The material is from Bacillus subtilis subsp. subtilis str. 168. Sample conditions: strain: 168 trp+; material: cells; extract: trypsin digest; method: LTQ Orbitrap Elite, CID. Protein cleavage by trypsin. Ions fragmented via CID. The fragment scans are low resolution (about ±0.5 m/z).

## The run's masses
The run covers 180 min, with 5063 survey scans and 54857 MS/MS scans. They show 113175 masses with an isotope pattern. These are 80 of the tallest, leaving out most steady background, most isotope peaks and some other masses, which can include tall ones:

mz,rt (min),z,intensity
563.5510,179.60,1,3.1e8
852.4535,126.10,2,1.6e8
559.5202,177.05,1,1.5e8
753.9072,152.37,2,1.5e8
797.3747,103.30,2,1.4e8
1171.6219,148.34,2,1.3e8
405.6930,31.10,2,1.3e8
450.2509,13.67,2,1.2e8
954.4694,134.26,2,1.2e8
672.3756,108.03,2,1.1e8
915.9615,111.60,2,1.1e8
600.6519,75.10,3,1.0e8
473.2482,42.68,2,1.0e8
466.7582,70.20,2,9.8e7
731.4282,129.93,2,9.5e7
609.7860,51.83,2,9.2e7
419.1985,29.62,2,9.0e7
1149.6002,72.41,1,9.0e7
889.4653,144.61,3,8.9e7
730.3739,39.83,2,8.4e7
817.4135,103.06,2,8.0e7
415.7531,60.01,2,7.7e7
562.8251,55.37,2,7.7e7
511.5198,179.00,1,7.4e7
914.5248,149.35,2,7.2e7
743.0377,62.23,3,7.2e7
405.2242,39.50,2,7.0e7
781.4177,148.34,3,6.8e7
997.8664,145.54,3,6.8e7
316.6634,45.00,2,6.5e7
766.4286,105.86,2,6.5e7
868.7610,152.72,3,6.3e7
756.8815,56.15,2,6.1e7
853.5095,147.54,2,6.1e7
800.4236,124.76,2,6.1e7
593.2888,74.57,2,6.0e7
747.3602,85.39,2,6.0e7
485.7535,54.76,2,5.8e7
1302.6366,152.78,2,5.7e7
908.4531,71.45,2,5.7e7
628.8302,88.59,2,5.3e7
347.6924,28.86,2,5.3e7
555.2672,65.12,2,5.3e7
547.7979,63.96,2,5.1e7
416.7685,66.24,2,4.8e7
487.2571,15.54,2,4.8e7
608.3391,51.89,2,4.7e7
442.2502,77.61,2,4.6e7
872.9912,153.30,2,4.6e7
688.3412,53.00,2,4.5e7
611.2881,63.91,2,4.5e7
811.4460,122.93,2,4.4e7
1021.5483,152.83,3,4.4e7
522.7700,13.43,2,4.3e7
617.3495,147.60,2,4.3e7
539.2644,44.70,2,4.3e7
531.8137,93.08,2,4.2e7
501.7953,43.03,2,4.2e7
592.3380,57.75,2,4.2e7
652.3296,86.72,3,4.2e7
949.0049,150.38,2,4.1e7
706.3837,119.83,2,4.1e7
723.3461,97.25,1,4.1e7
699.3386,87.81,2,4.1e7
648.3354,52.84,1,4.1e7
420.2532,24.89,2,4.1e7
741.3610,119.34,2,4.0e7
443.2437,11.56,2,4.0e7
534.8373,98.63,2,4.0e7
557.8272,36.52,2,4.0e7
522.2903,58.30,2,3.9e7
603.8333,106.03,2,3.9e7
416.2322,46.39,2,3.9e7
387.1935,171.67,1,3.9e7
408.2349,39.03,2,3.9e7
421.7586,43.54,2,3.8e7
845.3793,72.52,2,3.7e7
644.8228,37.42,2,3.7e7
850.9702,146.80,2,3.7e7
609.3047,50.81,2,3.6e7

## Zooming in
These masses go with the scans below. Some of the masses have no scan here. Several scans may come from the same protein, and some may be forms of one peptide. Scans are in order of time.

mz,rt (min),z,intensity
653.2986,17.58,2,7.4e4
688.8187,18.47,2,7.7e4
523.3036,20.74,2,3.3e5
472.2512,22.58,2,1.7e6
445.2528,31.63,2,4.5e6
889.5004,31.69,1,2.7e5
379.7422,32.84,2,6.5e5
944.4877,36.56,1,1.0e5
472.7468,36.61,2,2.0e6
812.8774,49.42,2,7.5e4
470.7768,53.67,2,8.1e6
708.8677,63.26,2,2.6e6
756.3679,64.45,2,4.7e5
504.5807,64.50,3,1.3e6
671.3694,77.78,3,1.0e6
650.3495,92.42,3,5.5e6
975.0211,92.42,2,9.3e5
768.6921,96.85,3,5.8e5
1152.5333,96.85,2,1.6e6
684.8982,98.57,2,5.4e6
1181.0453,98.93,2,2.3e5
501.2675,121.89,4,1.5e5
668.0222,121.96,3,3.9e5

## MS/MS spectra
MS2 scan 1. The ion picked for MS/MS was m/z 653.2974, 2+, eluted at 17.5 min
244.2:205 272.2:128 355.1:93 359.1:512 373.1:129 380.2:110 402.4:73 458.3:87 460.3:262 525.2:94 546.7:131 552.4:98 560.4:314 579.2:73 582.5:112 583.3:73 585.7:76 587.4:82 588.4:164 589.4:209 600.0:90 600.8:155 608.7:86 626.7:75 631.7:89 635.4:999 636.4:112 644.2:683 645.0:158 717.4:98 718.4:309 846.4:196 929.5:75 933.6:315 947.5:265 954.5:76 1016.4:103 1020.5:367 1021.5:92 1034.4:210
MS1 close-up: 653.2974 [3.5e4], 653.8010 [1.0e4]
Assignment: ADVSSQEETSPR
Confidence: very high
Marked peaks:
244.2 205 unknown
272.2 128 y2+
355.1 93 b4-H2O+
359.1 512 y3+
373.1 129 b4+
380.2 110 unknown
402.4 73 unknown
458.3 87 y8-H2O++
460.3 262 b5+ or y4+
525.2 94 unknown
546.7 131 unknown
552.4 98 unknown
560.4 314 y10++
579.2 73 unknown
582.5 112 unknown
583.3 73 unknown
585.7 76 unknown
587.4 82 unknown
588.4 164 unknown
589.4 209 y5+
600.0 90 unknown
600.8 155 unknown
608.7 86 unknown
626.7 75 unknown
631.7 89 unknown
635.4 999 unknown
636.4 112 unknown
644.2 683 precursor-H2O++
645.0 158 unknown
717.4 98 b7+
718.4 309 y6+
846.4 196 b8+ or y7+
929.5 75 b9-H2O+
933.6 315 y8+
947.5 265 b9+
954.5 76 unknown
1016.4 103 b10-H2O+
1020.5 367 y9+
1021.5 92 y9+ iso1
1034.4 210 b10+

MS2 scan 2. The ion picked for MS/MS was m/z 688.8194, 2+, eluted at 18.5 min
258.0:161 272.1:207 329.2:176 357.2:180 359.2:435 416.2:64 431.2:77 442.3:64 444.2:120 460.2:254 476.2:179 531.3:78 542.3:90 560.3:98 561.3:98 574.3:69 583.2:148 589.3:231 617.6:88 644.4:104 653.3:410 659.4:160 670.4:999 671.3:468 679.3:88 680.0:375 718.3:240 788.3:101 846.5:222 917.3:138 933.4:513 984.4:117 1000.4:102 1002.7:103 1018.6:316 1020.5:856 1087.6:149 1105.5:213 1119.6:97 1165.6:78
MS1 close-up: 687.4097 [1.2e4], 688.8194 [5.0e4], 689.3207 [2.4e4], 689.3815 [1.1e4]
Against scan 1, the neutral mass is about 71.04 Da heavier. Shared peaks include that scan's y2+, y3+, y5+, y6+, y8+, y9+ and y10++. Shifted by that mass: that scan's b4+ to 444.2 (b5+ here), b7+ to 788.3 (b8+ here), b9+ to 1018.6 (b10+ here), b10+ to 1105.5 (b11+ here).
Assignment: AADVSSQEETSPR
Confidence: very high
Marked peaks:
258.0 161 b3+
272.1 207 y2+
329.2 176 a4+
357.2 180 b4+
359.2 435 y3+
416.2 64 a5+
431.2 77 unknown
442.3 64 y4-H2O+
444.2 120 b5+
460.2 254 y4+
476.2 179 unknown
531.3 78 b6+
542.3 90 unknown
560.3 98 y10++
561.3 98 unknown
574.3 69 unknown
583.2 148 unknown
589.3 231 y5+
617.6 88 unknown
644.4 104 y12-H2O++
653.3 410 y12++
659.4 160 b7+
670.4 999 unknown
671.3 468 unknown
679.3 88 unknown
680.0 375 precursor-H2O++
718.3 240 y6+
788.3 101 b8+
846.5 222 y7+
917.3 138 b9+
933.4 513 y8+
984.4 117 unknown
1000.4 102 b10-H2O+
1002.7 103 unknown
1018.6 316 b10+
1020.5 856 y9+
1087.6 149 unknown
1105.5 213 b11+
1119.6 97 y10+
1165.6 78 unknown

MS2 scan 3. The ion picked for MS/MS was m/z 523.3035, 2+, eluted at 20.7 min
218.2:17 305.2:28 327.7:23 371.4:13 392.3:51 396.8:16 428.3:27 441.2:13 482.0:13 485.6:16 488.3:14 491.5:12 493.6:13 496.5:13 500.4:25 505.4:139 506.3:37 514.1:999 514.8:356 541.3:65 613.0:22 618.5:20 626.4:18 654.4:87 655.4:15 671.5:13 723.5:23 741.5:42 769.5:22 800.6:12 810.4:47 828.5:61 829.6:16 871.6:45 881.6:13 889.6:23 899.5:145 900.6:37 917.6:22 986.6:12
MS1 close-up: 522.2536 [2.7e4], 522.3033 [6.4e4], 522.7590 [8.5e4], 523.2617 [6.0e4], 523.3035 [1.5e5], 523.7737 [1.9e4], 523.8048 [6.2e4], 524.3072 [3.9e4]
Assignment: RAAELLSSAK
Confidence: very high
Marked peaks:
218.2 17 y2+
305.2 28 y3+
327.7 23 unknown
371.4 13 unknown
392.3 51 y4+
396.8 16 unknown
428.3 27 b4+
441.2 13 unknown
482.0 13 unknown
485.6 16 unknown
488.3 14 unknown
491.5 12 unknown
493.6 13 unknown
496.5 13 unknown
500.4 25 unknown
505.4 139 y5+
506.3 37 y5+ iso1
514.1 999 precursor-H2O++
514.8 356 unknown
541.3 65 b5+
613.0 22 unknown
618.5 20 unknown
626.4 18 unknown
654.4 87 b6+
655.4 15 b6+ iso1
671.5 13 unknown
723.5 23 b7-H2O+
741.5 42 b7+
769.5 22 unknown
800.6 12 unknown
810.4 47 b8-H2O+
828.5 61 b8+
829.6 16 b8+ iso1
871.6 45 unknown
881.6 13 b9-H2O+
889.6 23 y9+
899.5 145 b9+
900.6 37 b9+ iso1
917.6 22 unknown
986.6 12 unknown

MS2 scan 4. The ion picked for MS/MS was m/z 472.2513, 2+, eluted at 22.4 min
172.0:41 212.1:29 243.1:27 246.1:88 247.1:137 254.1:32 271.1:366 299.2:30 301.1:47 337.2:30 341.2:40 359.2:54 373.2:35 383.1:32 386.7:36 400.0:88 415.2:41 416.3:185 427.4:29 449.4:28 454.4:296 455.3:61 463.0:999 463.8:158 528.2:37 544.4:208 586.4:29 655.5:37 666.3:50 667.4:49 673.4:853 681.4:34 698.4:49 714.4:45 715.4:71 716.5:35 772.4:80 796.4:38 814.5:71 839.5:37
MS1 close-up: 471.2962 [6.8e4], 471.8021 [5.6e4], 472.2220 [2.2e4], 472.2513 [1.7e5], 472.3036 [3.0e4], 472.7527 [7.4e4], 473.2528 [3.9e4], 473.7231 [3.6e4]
Assignment: NGVEQGLAR
Confidence: very high
Marked peaks:
172.0 41 b2+
212.1 29 unknown
243.1 27 a3+
246.1 88 y2+
247.1 137 unknown
254.1 32 b3-NH3+
271.1 366 b3+
299.2 30 unknown
301.1 47 unknown
337.2 30 y6++
341.2 40 y3-H2O+
359.2 54 y3+
373.2 35 unknown
383.1 32 b4-NH3+
386.7 36 y7++
400.0 88 b4+
415.2 41 unknown
416.3 185 y4+
427.4 29 unknown
449.4 28 unknown
454.4 296 unknown
455.3 61 unknown
463.0 999 precursor-H2O++
463.8 158 unknown
528.2 37 b5+
544.4 208 y5+
586.4 29 unknown
655.5 37 unknown
666.3 50 unknown
667.4 49 unknown
673.4 853 y6+
681.4 34 b7-NH3+
698.4 49 b7+
714.4 45 unknown
715.4 71 unknown
716.5 35 unknown
772.4 80 y7+
796.4 38 unknown
814.5 71 unknown
839.5 37 unknown

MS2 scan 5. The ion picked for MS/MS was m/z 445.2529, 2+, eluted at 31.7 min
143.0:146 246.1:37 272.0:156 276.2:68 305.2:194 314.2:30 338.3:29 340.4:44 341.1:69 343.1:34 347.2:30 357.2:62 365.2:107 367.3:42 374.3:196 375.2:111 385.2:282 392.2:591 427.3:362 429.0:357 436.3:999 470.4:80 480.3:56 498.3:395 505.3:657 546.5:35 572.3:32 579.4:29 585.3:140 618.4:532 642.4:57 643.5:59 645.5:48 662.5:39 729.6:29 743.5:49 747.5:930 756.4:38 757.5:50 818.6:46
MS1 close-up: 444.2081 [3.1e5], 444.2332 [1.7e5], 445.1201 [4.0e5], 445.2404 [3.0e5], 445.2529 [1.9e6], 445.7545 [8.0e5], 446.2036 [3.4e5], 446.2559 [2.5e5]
Relative to scan 3, the neutral mass is about 156.10 Da lighter. The peaks in common include scan 3's y3+, y4+ and y5+. Moved by the same mass: that scan's b4+ to 272.0 (b3+ here), b5+ to 385.2 (b4+ here), b6+ to 498.3 (b5+ here), b7+ to 585.3 (b6+ here), b9+ to 743.5 (b8+ here).
Assignment: AAELLSSAK
Confidence: very high
Marked peaks:
143.0 146 b2+
246.1 37 unknown
272.0 156 b3+
276.2 68 unknown
305.2 194 y3+
314.2 30 unknown
338.3 29 unknown
340.4 44 unknown
341.1 69 unknown
343.1 34 unknown
347.2 30 unknown
357.2 62 a4+
365.2 107 y7-H2O++
367.3 42 b4-H2O+
374.3 196 y7++ or y4-H2O+
375.2 111 unknown
385.2 282 b4+
392.2 591 y4+
427.3 362 unknown
429.0 357 unknown
436.3 999 precursor-H2O++
470.4 80 a5+
480.3 56 b5-H2O+
498.3 395 b5+
505.3 657 y5+
546.5 35 unknown
572.3 32 unknown
579.4 29 unknown
585.3 140 b6+
618.4 532 y6+
642.4 57 unknown
643.5 59 unknown
645.5 48 unknown
662.5 39 unknown
729.6 29 y7-H2O+
743.5 49 b8+
747.5 930 y7+
756.4 38 unknown
757.5 50 unknown
818.6 46 y8+

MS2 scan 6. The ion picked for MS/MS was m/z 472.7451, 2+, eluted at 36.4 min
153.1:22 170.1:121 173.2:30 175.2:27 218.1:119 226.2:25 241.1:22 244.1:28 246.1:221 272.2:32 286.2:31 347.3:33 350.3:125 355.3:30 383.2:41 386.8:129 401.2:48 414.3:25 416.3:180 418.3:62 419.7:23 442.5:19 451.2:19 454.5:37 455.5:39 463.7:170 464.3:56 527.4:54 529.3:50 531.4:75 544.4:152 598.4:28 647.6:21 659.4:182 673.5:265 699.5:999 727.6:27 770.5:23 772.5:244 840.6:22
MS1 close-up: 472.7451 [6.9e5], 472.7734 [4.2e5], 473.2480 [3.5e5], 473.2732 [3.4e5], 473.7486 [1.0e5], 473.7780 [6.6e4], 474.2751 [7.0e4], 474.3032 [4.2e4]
Relative to scan 4, this peptide measures about 0.99 Da heavier. Shared peaks include scan 4's y2+, y4+, y5+, y6+, y7+ and y7++.
Assignment: N(deam)GVEQGLAR
Confidence: very high
Marked peaks:
153.1 22 unknown
170.1 121 unknown
173.2 30 b2+
175.2 27 y1+
218.1 119 unknown
226.2 25 unknown
241.1 22 unknown
244.1 28 a3+
246.1 221 y2+
272.2 32 b3+
286.2 31 unknown
347.3 33 unknown
350.3 125 unknown
355.3 30 unknown
383.2 41 b4-H2O+
386.8 129 y7++
401.2 48 b4+
414.3 25 unknown
416.3 180 y4+
418.3 62 unknown
419.7 23 unknown
442.5 19 unknown
451.2 19 unknown
454.5 37 unknown
455.5 39 unknown
463.7 170 precursor-H2O++
464.3 56 unknown
527.4 54 y5-NH3+
529.3 50 b5+
531.4 75 unknown
544.4 152 y5+
598.4 28 unknown
647.6 21 unknown
659.4 182 unknown
673.5 265 y6+
699.5 999 b7+
727.6 27 unknown
770.5 23 b8+
772.5 244 y7+
840.6 22 unknown

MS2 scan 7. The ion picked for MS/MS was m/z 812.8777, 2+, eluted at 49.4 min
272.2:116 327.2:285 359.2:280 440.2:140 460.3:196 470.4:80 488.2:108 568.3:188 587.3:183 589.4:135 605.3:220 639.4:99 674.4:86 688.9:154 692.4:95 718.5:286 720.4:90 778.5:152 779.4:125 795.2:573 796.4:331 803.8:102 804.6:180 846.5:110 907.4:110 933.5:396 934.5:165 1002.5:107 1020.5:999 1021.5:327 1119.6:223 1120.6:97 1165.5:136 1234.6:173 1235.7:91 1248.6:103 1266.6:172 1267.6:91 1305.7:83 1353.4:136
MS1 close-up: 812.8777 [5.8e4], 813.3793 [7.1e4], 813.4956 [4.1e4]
Compared with scan 2, this peptide measures about 248.12 Da heavier. The peaks in common include that scan's y3+, y4+, y5+, y6+, y7+, y8+, y9+ and y10+. Moved by the same mass: scan 2's b4+ to 605.3 (b6+ here), b5+ to 692.4 (b7+ here), b6+ to 779.4 (b8+ here), b7+ to 907.4 (b9+ here), b9+ to 1165.5 (b11+ here).
Assignment: TFAADVSSQEETSPR
Confidence: very high
Marked peaks:
272.2 116 y2+
327.2 285 unknown
359.2 280 y3+
440.2 140 unknown
460.3 196 y4+
470.4 80 unknown
488.2 108 b5-H2O+
568.3 188 unknown
587.3 183 b6-H2O+
589.4 135 y5+
605.3 220 b6+
639.4 99 unknown
674.4 86 b7-H2O+
688.9 154 y13++
692.4 95 b7+
718.5 286 y6+
720.4 90 unknown
778.5 152 unknown
779.4 125 b8+
795.2 573 unknown
796.4 331 unknown
803.8 102 precursor-H2O++
804.6 180 unknown
846.5 110 y7+
907.4 110 b9+
933.5 396 y8+
934.5 165 y8+ iso1
1002.5 107 y9-H2O+
1020.5 999 y9+
1021.5 327 y9+ iso1
1119.6 223 y10+
1120.6 97 y10+ iso1
1165.5 136 b11+
1234.6 173 y11+
1235.7 91 y11+ iso1
1248.6 103 b12-H2O+
1266.6 172 b12+
1267.6 91 b12+ iso1
1305.7 83 y12+
1353.4 136 unknown

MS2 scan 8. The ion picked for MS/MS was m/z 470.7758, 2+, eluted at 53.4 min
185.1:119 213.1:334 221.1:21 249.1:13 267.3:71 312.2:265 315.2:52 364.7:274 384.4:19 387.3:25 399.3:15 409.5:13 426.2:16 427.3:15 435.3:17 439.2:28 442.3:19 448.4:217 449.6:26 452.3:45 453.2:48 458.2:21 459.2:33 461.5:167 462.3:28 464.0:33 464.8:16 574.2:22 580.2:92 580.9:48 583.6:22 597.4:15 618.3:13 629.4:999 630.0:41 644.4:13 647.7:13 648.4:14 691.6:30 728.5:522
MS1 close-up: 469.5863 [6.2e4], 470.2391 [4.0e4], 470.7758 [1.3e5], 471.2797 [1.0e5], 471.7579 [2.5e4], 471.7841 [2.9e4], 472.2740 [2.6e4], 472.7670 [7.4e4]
Assignment: LVVPEEVR
Confidence: low
Marked peaks:
185.1 119 a2+
213.1 334 b2+
221.1 21 unknown
249.1 13 unknown
267.3 71 unknown
312.2 265 b3+
315.2 52 y5++
364.7 274 y6++
384.4 19 unknown
387.3 25 unknown
399.3 15 unknown
409.5 13 unknown
426.2 16 unknown
427.3 15 unknown
435.3 17 unknown
439.2 28 unknown
442.3 19 unknown
448.4 217 unknown
449.6 26 unknown
452.3 45 unknown
453.2 48 unknown
458.2 21 unknown
459.2 33 unknown
461.5 167 precursor-H2O++
462.3 28 unknown
464.0 33 unknown
464.8 16 unknown
574.2 22 unknown
580.2 92 unknown
580.9 48 unknown
583.6 22 unknown
597.4 15 unknown
618.3 13 unknown
629.4 999 y5+
630.0 41 unknown
644.4 13 unknown
647.7 13 unknown
648.4 14 unknown
691.6 30 unknown
728.5 522 y6+

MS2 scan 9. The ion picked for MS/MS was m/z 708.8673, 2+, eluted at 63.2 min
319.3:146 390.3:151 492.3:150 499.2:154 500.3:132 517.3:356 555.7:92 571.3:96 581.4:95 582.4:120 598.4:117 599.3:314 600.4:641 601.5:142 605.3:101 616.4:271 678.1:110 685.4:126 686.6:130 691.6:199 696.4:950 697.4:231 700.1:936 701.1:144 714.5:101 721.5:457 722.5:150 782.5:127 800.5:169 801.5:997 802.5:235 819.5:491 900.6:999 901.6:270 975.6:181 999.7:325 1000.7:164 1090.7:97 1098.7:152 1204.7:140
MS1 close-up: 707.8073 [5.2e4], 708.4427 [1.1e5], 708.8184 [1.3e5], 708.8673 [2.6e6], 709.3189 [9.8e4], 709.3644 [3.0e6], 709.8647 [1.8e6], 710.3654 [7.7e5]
Assignment: MGTQVVSNPLAGSR
Confidence: very high
Marked peaks:
319.3 146 y3+
390.3 151 y4+
492.3 150 unknown
499.2 154 b5-H2O+
500.3 132 unknown
517.3 356 b5+
555.7 92 unknown
571.3 96 unknown
581.4 95 unknown
582.4 120 y6-H2O+
598.4 117 b6-H2O+
599.3 314 b6-NH3+
600.4 641 y6+
601.5 142 y6+ iso1
605.3 101 unknown
616.4 271 b6+
678.1 110 unknown
685.4 126 b7-H2O+
686.6 130 unknown
691.6 199 unknown
696.4 950 unknown
697.4 231 unknown
700.1 936 precursor-H2O++
701.1 144 unknown
714.5 101 y7+
721.5 457 unknown
722.5 150 unknown
782.5 127 unknown
800.5 169 b8-NH3+
801.5 997 y8+
802.5 235 y8+ iso1
819.5 491 unknown
900.6 999 y9+
901.6 270 y9+ iso1
975.6 181 unknown
999.7 325 y10+
1000.7 164 y10+ iso1
1090.7 97 unknown
1098.7 152 b11+
1204.7 140 unknown

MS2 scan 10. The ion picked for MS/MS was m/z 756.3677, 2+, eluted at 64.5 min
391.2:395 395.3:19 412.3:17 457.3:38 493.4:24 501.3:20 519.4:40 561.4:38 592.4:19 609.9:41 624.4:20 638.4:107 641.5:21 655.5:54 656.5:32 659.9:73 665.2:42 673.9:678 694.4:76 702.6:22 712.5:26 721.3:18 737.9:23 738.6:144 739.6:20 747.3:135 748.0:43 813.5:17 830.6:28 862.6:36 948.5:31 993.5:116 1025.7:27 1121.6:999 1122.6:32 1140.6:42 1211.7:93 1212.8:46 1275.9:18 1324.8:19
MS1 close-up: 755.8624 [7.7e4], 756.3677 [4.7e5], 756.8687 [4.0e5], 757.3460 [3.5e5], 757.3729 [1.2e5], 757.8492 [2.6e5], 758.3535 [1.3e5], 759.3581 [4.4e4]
Assignment: AEHLLHEYQPGAF
Confidence: very high
Marked peaks:
391.2 395 y4+
395.3 19 unknown
412.3 17 unknown
457.3 38 unknown
493.4 24 unknown
501.3 20 y5-H2O+
519.4 40 y5+
561.4 38 b9++
592.4 19 unknown
609.9 41 b10++
624.4 20 unknown
638.4 107 b11++
641.5 21 unknown
655.5 54 unknown
656.5 32 unknown
659.9 73 unknown
665.2 42 unknown
673.9 678 b12++
694.4 76 unknown
702.6 22 unknown
712.5 26 unknown
721.3 18 unknown
737.9 23 unknown
738.6 144 unknown
739.6 20 unknown
747.3 135 precursor-H2O++
748.0 43 unknown
813.5 17 unknown
830.6 28 b7+
862.6 36 unknown
948.5 31 y8+
993.5 116 b8+
1025.7 27 unknown
1121.6 999 b9+
1122.6 32 b9+ iso1
1140.6 42 unknown
1211.7 93 unknown
1212.8 46 unknown
1275.9 18 unknown
1324.8 19 unknown

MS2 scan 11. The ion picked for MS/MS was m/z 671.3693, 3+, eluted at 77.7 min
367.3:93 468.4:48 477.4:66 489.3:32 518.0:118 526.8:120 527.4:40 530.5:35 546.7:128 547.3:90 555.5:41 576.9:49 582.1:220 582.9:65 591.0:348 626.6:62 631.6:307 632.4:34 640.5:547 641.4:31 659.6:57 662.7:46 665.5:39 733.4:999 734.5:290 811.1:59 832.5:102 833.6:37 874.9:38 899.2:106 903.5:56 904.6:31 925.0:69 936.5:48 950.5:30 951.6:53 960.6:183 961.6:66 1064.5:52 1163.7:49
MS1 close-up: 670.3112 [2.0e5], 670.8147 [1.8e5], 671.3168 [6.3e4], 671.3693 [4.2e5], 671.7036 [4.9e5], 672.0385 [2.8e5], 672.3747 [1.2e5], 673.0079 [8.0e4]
Assignment: QSGQSRPLVVGAVPFDQVK
Confidence: high
Marked peaks:
367.3 93 y6++
468.4 48 b9-H2O++
477.4 66 b9++
489.3 32 y4+
518.0 118 b10-H2O++
526.8 120 b10++
527.4 40 unknown
530.5 35 y10++
546.7 128 b11-H2O++ or b11-NH3++
547.3 90 unknown
555.5 41 b11++
576.9 49 unknown
582.1 220 b12-H2O++
582.9 65 unknown
591.0 348 b12++
626.6 62 unknown
631.6 307 b13-H2O++
632.4 34 unknown
640.5 547 b13++
641.4 31 unknown
659.6 57 unknown
662.7 46 unknown
665.5 39 precursor-H2O+++
733.4 999 y6+
734.5 290 y6+ iso1
811.1 59 unknown
832.5 102 y7+
833.6 37 y7+ iso1
874.9 38 unknown
899.2 106 y17++
903.5 56 y8+
904.6 31 y8+ iso1
925.0 69 unknown
936.5 48 b9-NH3+
950.5 30 unknown
951.6 53 unknown
960.6 183 y9+
961.6 66 y9+ iso1
1064.5 52 unknown
1163.7 49 unknown

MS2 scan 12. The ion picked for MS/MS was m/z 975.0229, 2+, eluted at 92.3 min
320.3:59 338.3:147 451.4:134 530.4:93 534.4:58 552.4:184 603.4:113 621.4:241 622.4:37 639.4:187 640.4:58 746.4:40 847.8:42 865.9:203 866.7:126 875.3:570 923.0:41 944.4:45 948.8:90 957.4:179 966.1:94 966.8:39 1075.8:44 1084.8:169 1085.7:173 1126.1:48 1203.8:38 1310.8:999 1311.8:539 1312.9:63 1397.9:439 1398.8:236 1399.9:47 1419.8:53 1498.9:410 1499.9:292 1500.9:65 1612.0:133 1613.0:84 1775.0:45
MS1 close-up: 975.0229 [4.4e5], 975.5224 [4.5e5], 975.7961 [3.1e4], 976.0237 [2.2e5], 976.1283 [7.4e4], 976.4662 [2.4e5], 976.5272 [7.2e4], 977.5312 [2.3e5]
Assignment: SLHLTSPEPIQTDELLR
Confidence: very high
Marked peaks:
320.3 59 b3-H2O+
338.3 147 b3+
451.4 134 b4+
530.4 93 y4+
534.4 58 b5-H2O+
552.4 184 b5+
603.4 113 unknown
621.4 241 b6-H2O+
622.4 37 unknown
639.4 187 b6+
640.4 58 b6+ iso1
746.4 40 y6+
847.8 42 unknown
865.9 203 unknown
866.7 126 unknown
875.3 570 y15++
923.0 41 unknown
944.4 45 unknown
948.8 90 unknown
957.4 179 unknown
966.1 94 precursor-H2O++
966.8 39 unknown
1075.8 44 b10+
1084.8 169 y9+
1085.7 173 unknown
1126.1 48 unknown
1203.8 38 b11+
1310.8 999 y11+
1311.8 539 y11+ iso1
1312.9 63 unknown
1397.9 439 y12+
1398.8 236 y12+ iso1
1399.9 47 unknown
1419.8 53 b13+
1498.9 410 y13+
1499.9 292 y13+ iso1
1500.9 65 unknown
1612.0 133 y14+
1613.0 84 y14+ iso1
1775.0 45 b16+

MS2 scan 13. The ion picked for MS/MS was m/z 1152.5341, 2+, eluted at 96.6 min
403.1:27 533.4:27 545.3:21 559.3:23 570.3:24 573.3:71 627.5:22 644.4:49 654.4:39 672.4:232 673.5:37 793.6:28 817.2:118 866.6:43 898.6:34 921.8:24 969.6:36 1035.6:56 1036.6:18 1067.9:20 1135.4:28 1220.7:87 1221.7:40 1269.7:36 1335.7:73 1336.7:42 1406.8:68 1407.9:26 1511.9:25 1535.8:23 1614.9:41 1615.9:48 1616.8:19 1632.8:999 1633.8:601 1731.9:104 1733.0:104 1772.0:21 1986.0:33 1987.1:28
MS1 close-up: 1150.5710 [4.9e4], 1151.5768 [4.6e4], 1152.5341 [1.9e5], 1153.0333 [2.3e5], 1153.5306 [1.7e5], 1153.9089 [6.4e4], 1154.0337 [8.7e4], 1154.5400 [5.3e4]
Assignment: GIC(cam)EIVPEADGQNQMETLSGR
Confidence: very high
Marked peaks:
403.1 27 unknown
533.4 27 y5+
545.3 21 a5+
559.3 23 unknown
570.3 24 unknown
573.3 71 b5+
627.5 22 unknown
644.4 49 unknown
654.4 39 b6-H2O+
672.4 232 b6+
673.5 37 b6+ iso1
793.6 28 y7+
817.2 118 y15++
866.6 43 y16++
898.6 34 b8+
921.8 24 unknown
969.6 36 b9+
1035.6 56 y9+
1036.6 18 y9+ iso1
1067.9 20 unknown
1135.4 28 unknown
1220.7 87 y11+
1221.7 40 y11+ iso1
1269.7 36 b12+
1335.7 73 y12+
1336.7 42 y12+ iso1
1406.8 68 y13+
1407.9 26 y13+ iso1
1511.9 25 b14+
1535.8 23 y14+
1614.9 41 unknown
1615.9 48 y15-NH3+
1616.8 19 y15-NH3+ iso1
1632.8 999 y15+
1633.8 601 y15+ iso1
1731.9 104 y16+
1733.0 104 y16+ iso1
1772.0 21 b16+
1986.0 33 b18+
1987.1 28 b18+ iso1

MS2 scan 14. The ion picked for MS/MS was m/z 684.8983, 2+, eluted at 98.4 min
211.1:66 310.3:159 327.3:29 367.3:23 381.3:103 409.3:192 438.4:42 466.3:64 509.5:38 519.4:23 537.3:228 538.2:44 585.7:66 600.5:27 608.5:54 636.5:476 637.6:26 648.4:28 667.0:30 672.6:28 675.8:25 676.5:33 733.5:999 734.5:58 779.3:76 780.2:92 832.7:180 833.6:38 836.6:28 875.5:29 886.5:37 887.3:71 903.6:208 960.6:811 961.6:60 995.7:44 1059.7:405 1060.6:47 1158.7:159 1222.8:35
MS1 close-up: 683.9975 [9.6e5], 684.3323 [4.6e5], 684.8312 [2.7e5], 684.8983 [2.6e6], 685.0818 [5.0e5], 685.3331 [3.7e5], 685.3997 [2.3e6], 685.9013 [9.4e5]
Compared with scan 11, this peptide measures about 643.30 Da lighter. Shared peaks include that scan's y6+, y6++, y7+, y8+ and y9+.
Assignment: PLVVGAVPFDQVK
Confidence: very high
Marked peaks:
211.1 66 b2+
310.3 159 b3+
327.3 29 unknown
367.3 23 y6++
381.3 103 a4+
409.3 192 b4+
438.4 42 a5+
466.3 64 b5+
509.5 38 unknown
519.4 23 b6-H2O+
537.3 228 b6+
538.2 44 b6+ iso1
585.7 66 unknown
600.5 27 unknown
608.5 54 a7+
636.5 476 y5+ or b7+
637.6 26 unknown
648.4 28 unknown
667.0 30 unknown
672.6 28 unknown
675.8 25 unknown
676.5 33 unknown
733.5 999 y6+
734.5 58 y6+ iso1
779.3 76 unknown
780.2 92 unknown
832.7 180 y7+
833.6 38 y7+ iso1
836.6 28 unknown
875.5 29 unknown
886.5 37 y8-NH3+
887.3 71 unknown
903.6 208 y8+
960.6 811 y9+
961.6 60 y9+ iso1
995.7 44 b10+
1059.7 405 y10+
1060.6 47 y10+ iso1
1158.7 159 y11+
1222.8 35 b12+

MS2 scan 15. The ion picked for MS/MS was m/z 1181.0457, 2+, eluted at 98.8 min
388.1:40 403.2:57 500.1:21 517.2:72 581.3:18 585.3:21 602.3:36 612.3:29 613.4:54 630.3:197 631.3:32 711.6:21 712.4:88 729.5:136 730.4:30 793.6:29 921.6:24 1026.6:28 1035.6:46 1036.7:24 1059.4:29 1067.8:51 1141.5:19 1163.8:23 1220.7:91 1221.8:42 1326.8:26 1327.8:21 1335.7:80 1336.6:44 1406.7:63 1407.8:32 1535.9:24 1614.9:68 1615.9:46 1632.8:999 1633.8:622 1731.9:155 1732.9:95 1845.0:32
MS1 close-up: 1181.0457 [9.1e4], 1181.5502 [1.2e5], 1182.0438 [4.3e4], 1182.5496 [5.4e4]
Relative to scan 13, this peptide measures about 57.02 Da heavier. Shared peaks include scan 13's y7+, y9+, y11+, y12+, y13+, y15+ and y16+. Moved by the same mass: that scan's b5+ to 630.3, b6+ to 729.5, b9+ to 1026.6, b12+ to 1326.8.
Assignment: (cam)-GIC(cam)EIVPEADGQNQMETLSGR
Confidence: moderate
Marked peaks:
388.1 40 b3+
403.2 57 unknown
500.1 21 unknown
517.2 72 b4+
581.3 18 unknown
585.3 21 unknown
602.3 36 a5+
612.3 29 b5-H2O+
613.4 54 b5-NH3+
630.3 197 b5+
631.3 32 b5+ iso1
711.6 21 b6-H2O+
712.4 88 b6-NH3+
729.5 136 b6+
730.4 30 b6+ iso1
793.6 29 y7+
921.6 24 y8+
1026.6 28 b9+
1035.6 46 y9+
1036.7 24 y9+ iso1
1059.4 29 unknown
1067.8 51 y19++
1141.5 19 b10+
1163.8 23 y10+
1220.7 91 y11+
1221.8 42 y11+ iso1
1326.8 26 b12+
1327.8 21 b12+ iso1
1335.7 80 y12+
1336.6 44 y12+ iso1
1406.7 63 y13+
1407.8 32 y13+ iso1
1535.9 24 unknown
1614.9 68 y15-H2O+
1615.9 46 y15-H2O+ iso1
1632.8 999 y15+
1633.8 622 y15+ iso1
1731.9 155 y16+
1732.9 95 y16+ iso1
1845.0 32 y17+

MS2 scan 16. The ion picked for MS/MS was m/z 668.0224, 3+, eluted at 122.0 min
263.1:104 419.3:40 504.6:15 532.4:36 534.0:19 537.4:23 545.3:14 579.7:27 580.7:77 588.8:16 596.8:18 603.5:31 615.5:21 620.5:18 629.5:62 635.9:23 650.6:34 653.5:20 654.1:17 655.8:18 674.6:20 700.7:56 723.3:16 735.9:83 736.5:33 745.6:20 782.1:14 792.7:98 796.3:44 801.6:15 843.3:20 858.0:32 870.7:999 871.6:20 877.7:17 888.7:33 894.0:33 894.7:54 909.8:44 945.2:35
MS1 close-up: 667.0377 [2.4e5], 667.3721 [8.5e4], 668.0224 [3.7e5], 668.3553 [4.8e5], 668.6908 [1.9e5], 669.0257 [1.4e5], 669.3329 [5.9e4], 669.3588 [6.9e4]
Assignment: DLHEHAVVADAVAAALRPF
Confidence: high
Marked peaks:
263.1 104 y2+
419.3 40 y3+
504.6 15 unknown
532.4 36 y4+
534.0 19 unknown
537.4 23 unknown
545.3 14 unknown
579.7 27 unknown
580.7 77 unknown
588.8 16 unknown
596.8 18 unknown
603.5 31 y5+
615.5 21 unknown
620.5 18 unknown
629.5 62 b12++
635.9 23 unknown
650.6 34 y13++
653.5 20 unknown
654.1 17 unknown
655.8 18 unknown
674.6 20 unknown
700.7 56 b14++
723.3 16 unknown
735.9 83 b15++
736.5 33 unknown
745.6 20 unknown
782.1 14 unknown
792.7 98 b16++
796.3 44 unknown
801.6 15 unknown
843.3 20 unknown
858.0 32 unknown
870.7 999 b17++
871.6 20 unknown
877.7 17 unknown
888.7 33 unknown
894.0 33 unknown
894.7 54 unknown
909.8 44 unknown
945.2 35 unknown

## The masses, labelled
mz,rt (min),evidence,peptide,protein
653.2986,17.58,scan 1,ADVSSQEETSPR,dhbC
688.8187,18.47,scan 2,AADVSSQEETSPR,dhbC
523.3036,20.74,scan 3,RAAELLSSAK,dhbC
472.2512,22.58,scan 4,NGVEQGLAR,dhbC
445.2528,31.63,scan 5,AAELLSSAK,dhbC
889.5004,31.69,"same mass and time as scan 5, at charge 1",AAELLSSAK,dhbC
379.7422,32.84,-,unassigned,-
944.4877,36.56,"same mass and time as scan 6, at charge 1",N(deam)GVEQGLAR,dhbC
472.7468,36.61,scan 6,N(deam)GVEQGLAR,dhbC
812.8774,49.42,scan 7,TFAADVSSQEETSPR,dhbC
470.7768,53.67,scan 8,LVVPEEVR (only a guess),"dhbC, if the peptide is right"
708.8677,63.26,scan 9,MGTQVVSNPLAGSR,dhbC
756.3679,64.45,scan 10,AEHLLHEYQPGAF,dhbC
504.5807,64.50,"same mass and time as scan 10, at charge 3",AEHLLHEYQPGAF,dhbC
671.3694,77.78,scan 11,QSGQSRPLVVGAVPFDQVK,dhbC
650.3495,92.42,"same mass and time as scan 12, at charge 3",SLHLTSPEPIQTDELLR,dhbC
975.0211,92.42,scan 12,SLHLTSPEPIQTDELLR,dhbC
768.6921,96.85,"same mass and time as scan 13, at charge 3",GIC(cam)EIVPEADGQNQMETLSGR,dhbC
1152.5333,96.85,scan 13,GIC(cam)EIVPEADGQNQMETLSGR,dhbC
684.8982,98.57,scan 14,PLVVGAVPFDQVK,dhbC
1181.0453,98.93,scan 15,(cam)-GIC(cam)EIVPEADGQNQMETLSGR (uncertain),"dhbC, if the peptide is right"
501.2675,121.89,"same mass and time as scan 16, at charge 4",DLHEHAVVADAVAAALRPF,dhbC
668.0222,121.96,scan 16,DLHEHAVVADAVAAALRPF,dhbC

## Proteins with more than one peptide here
- Scans 1, 2, 3, 4, 5, 6, 7, 9, 10, 11, 12, 13, 14 and 16: 13 peptides of Isochorismate synthase DhbC (dhbC, P45744). These scans cover residues 12-24, 37-57, 67-85, 129-137, 151-167, 178-192, 207-220 and 232-260 of its 398 residues. Scans 8 and 15 may belong here too.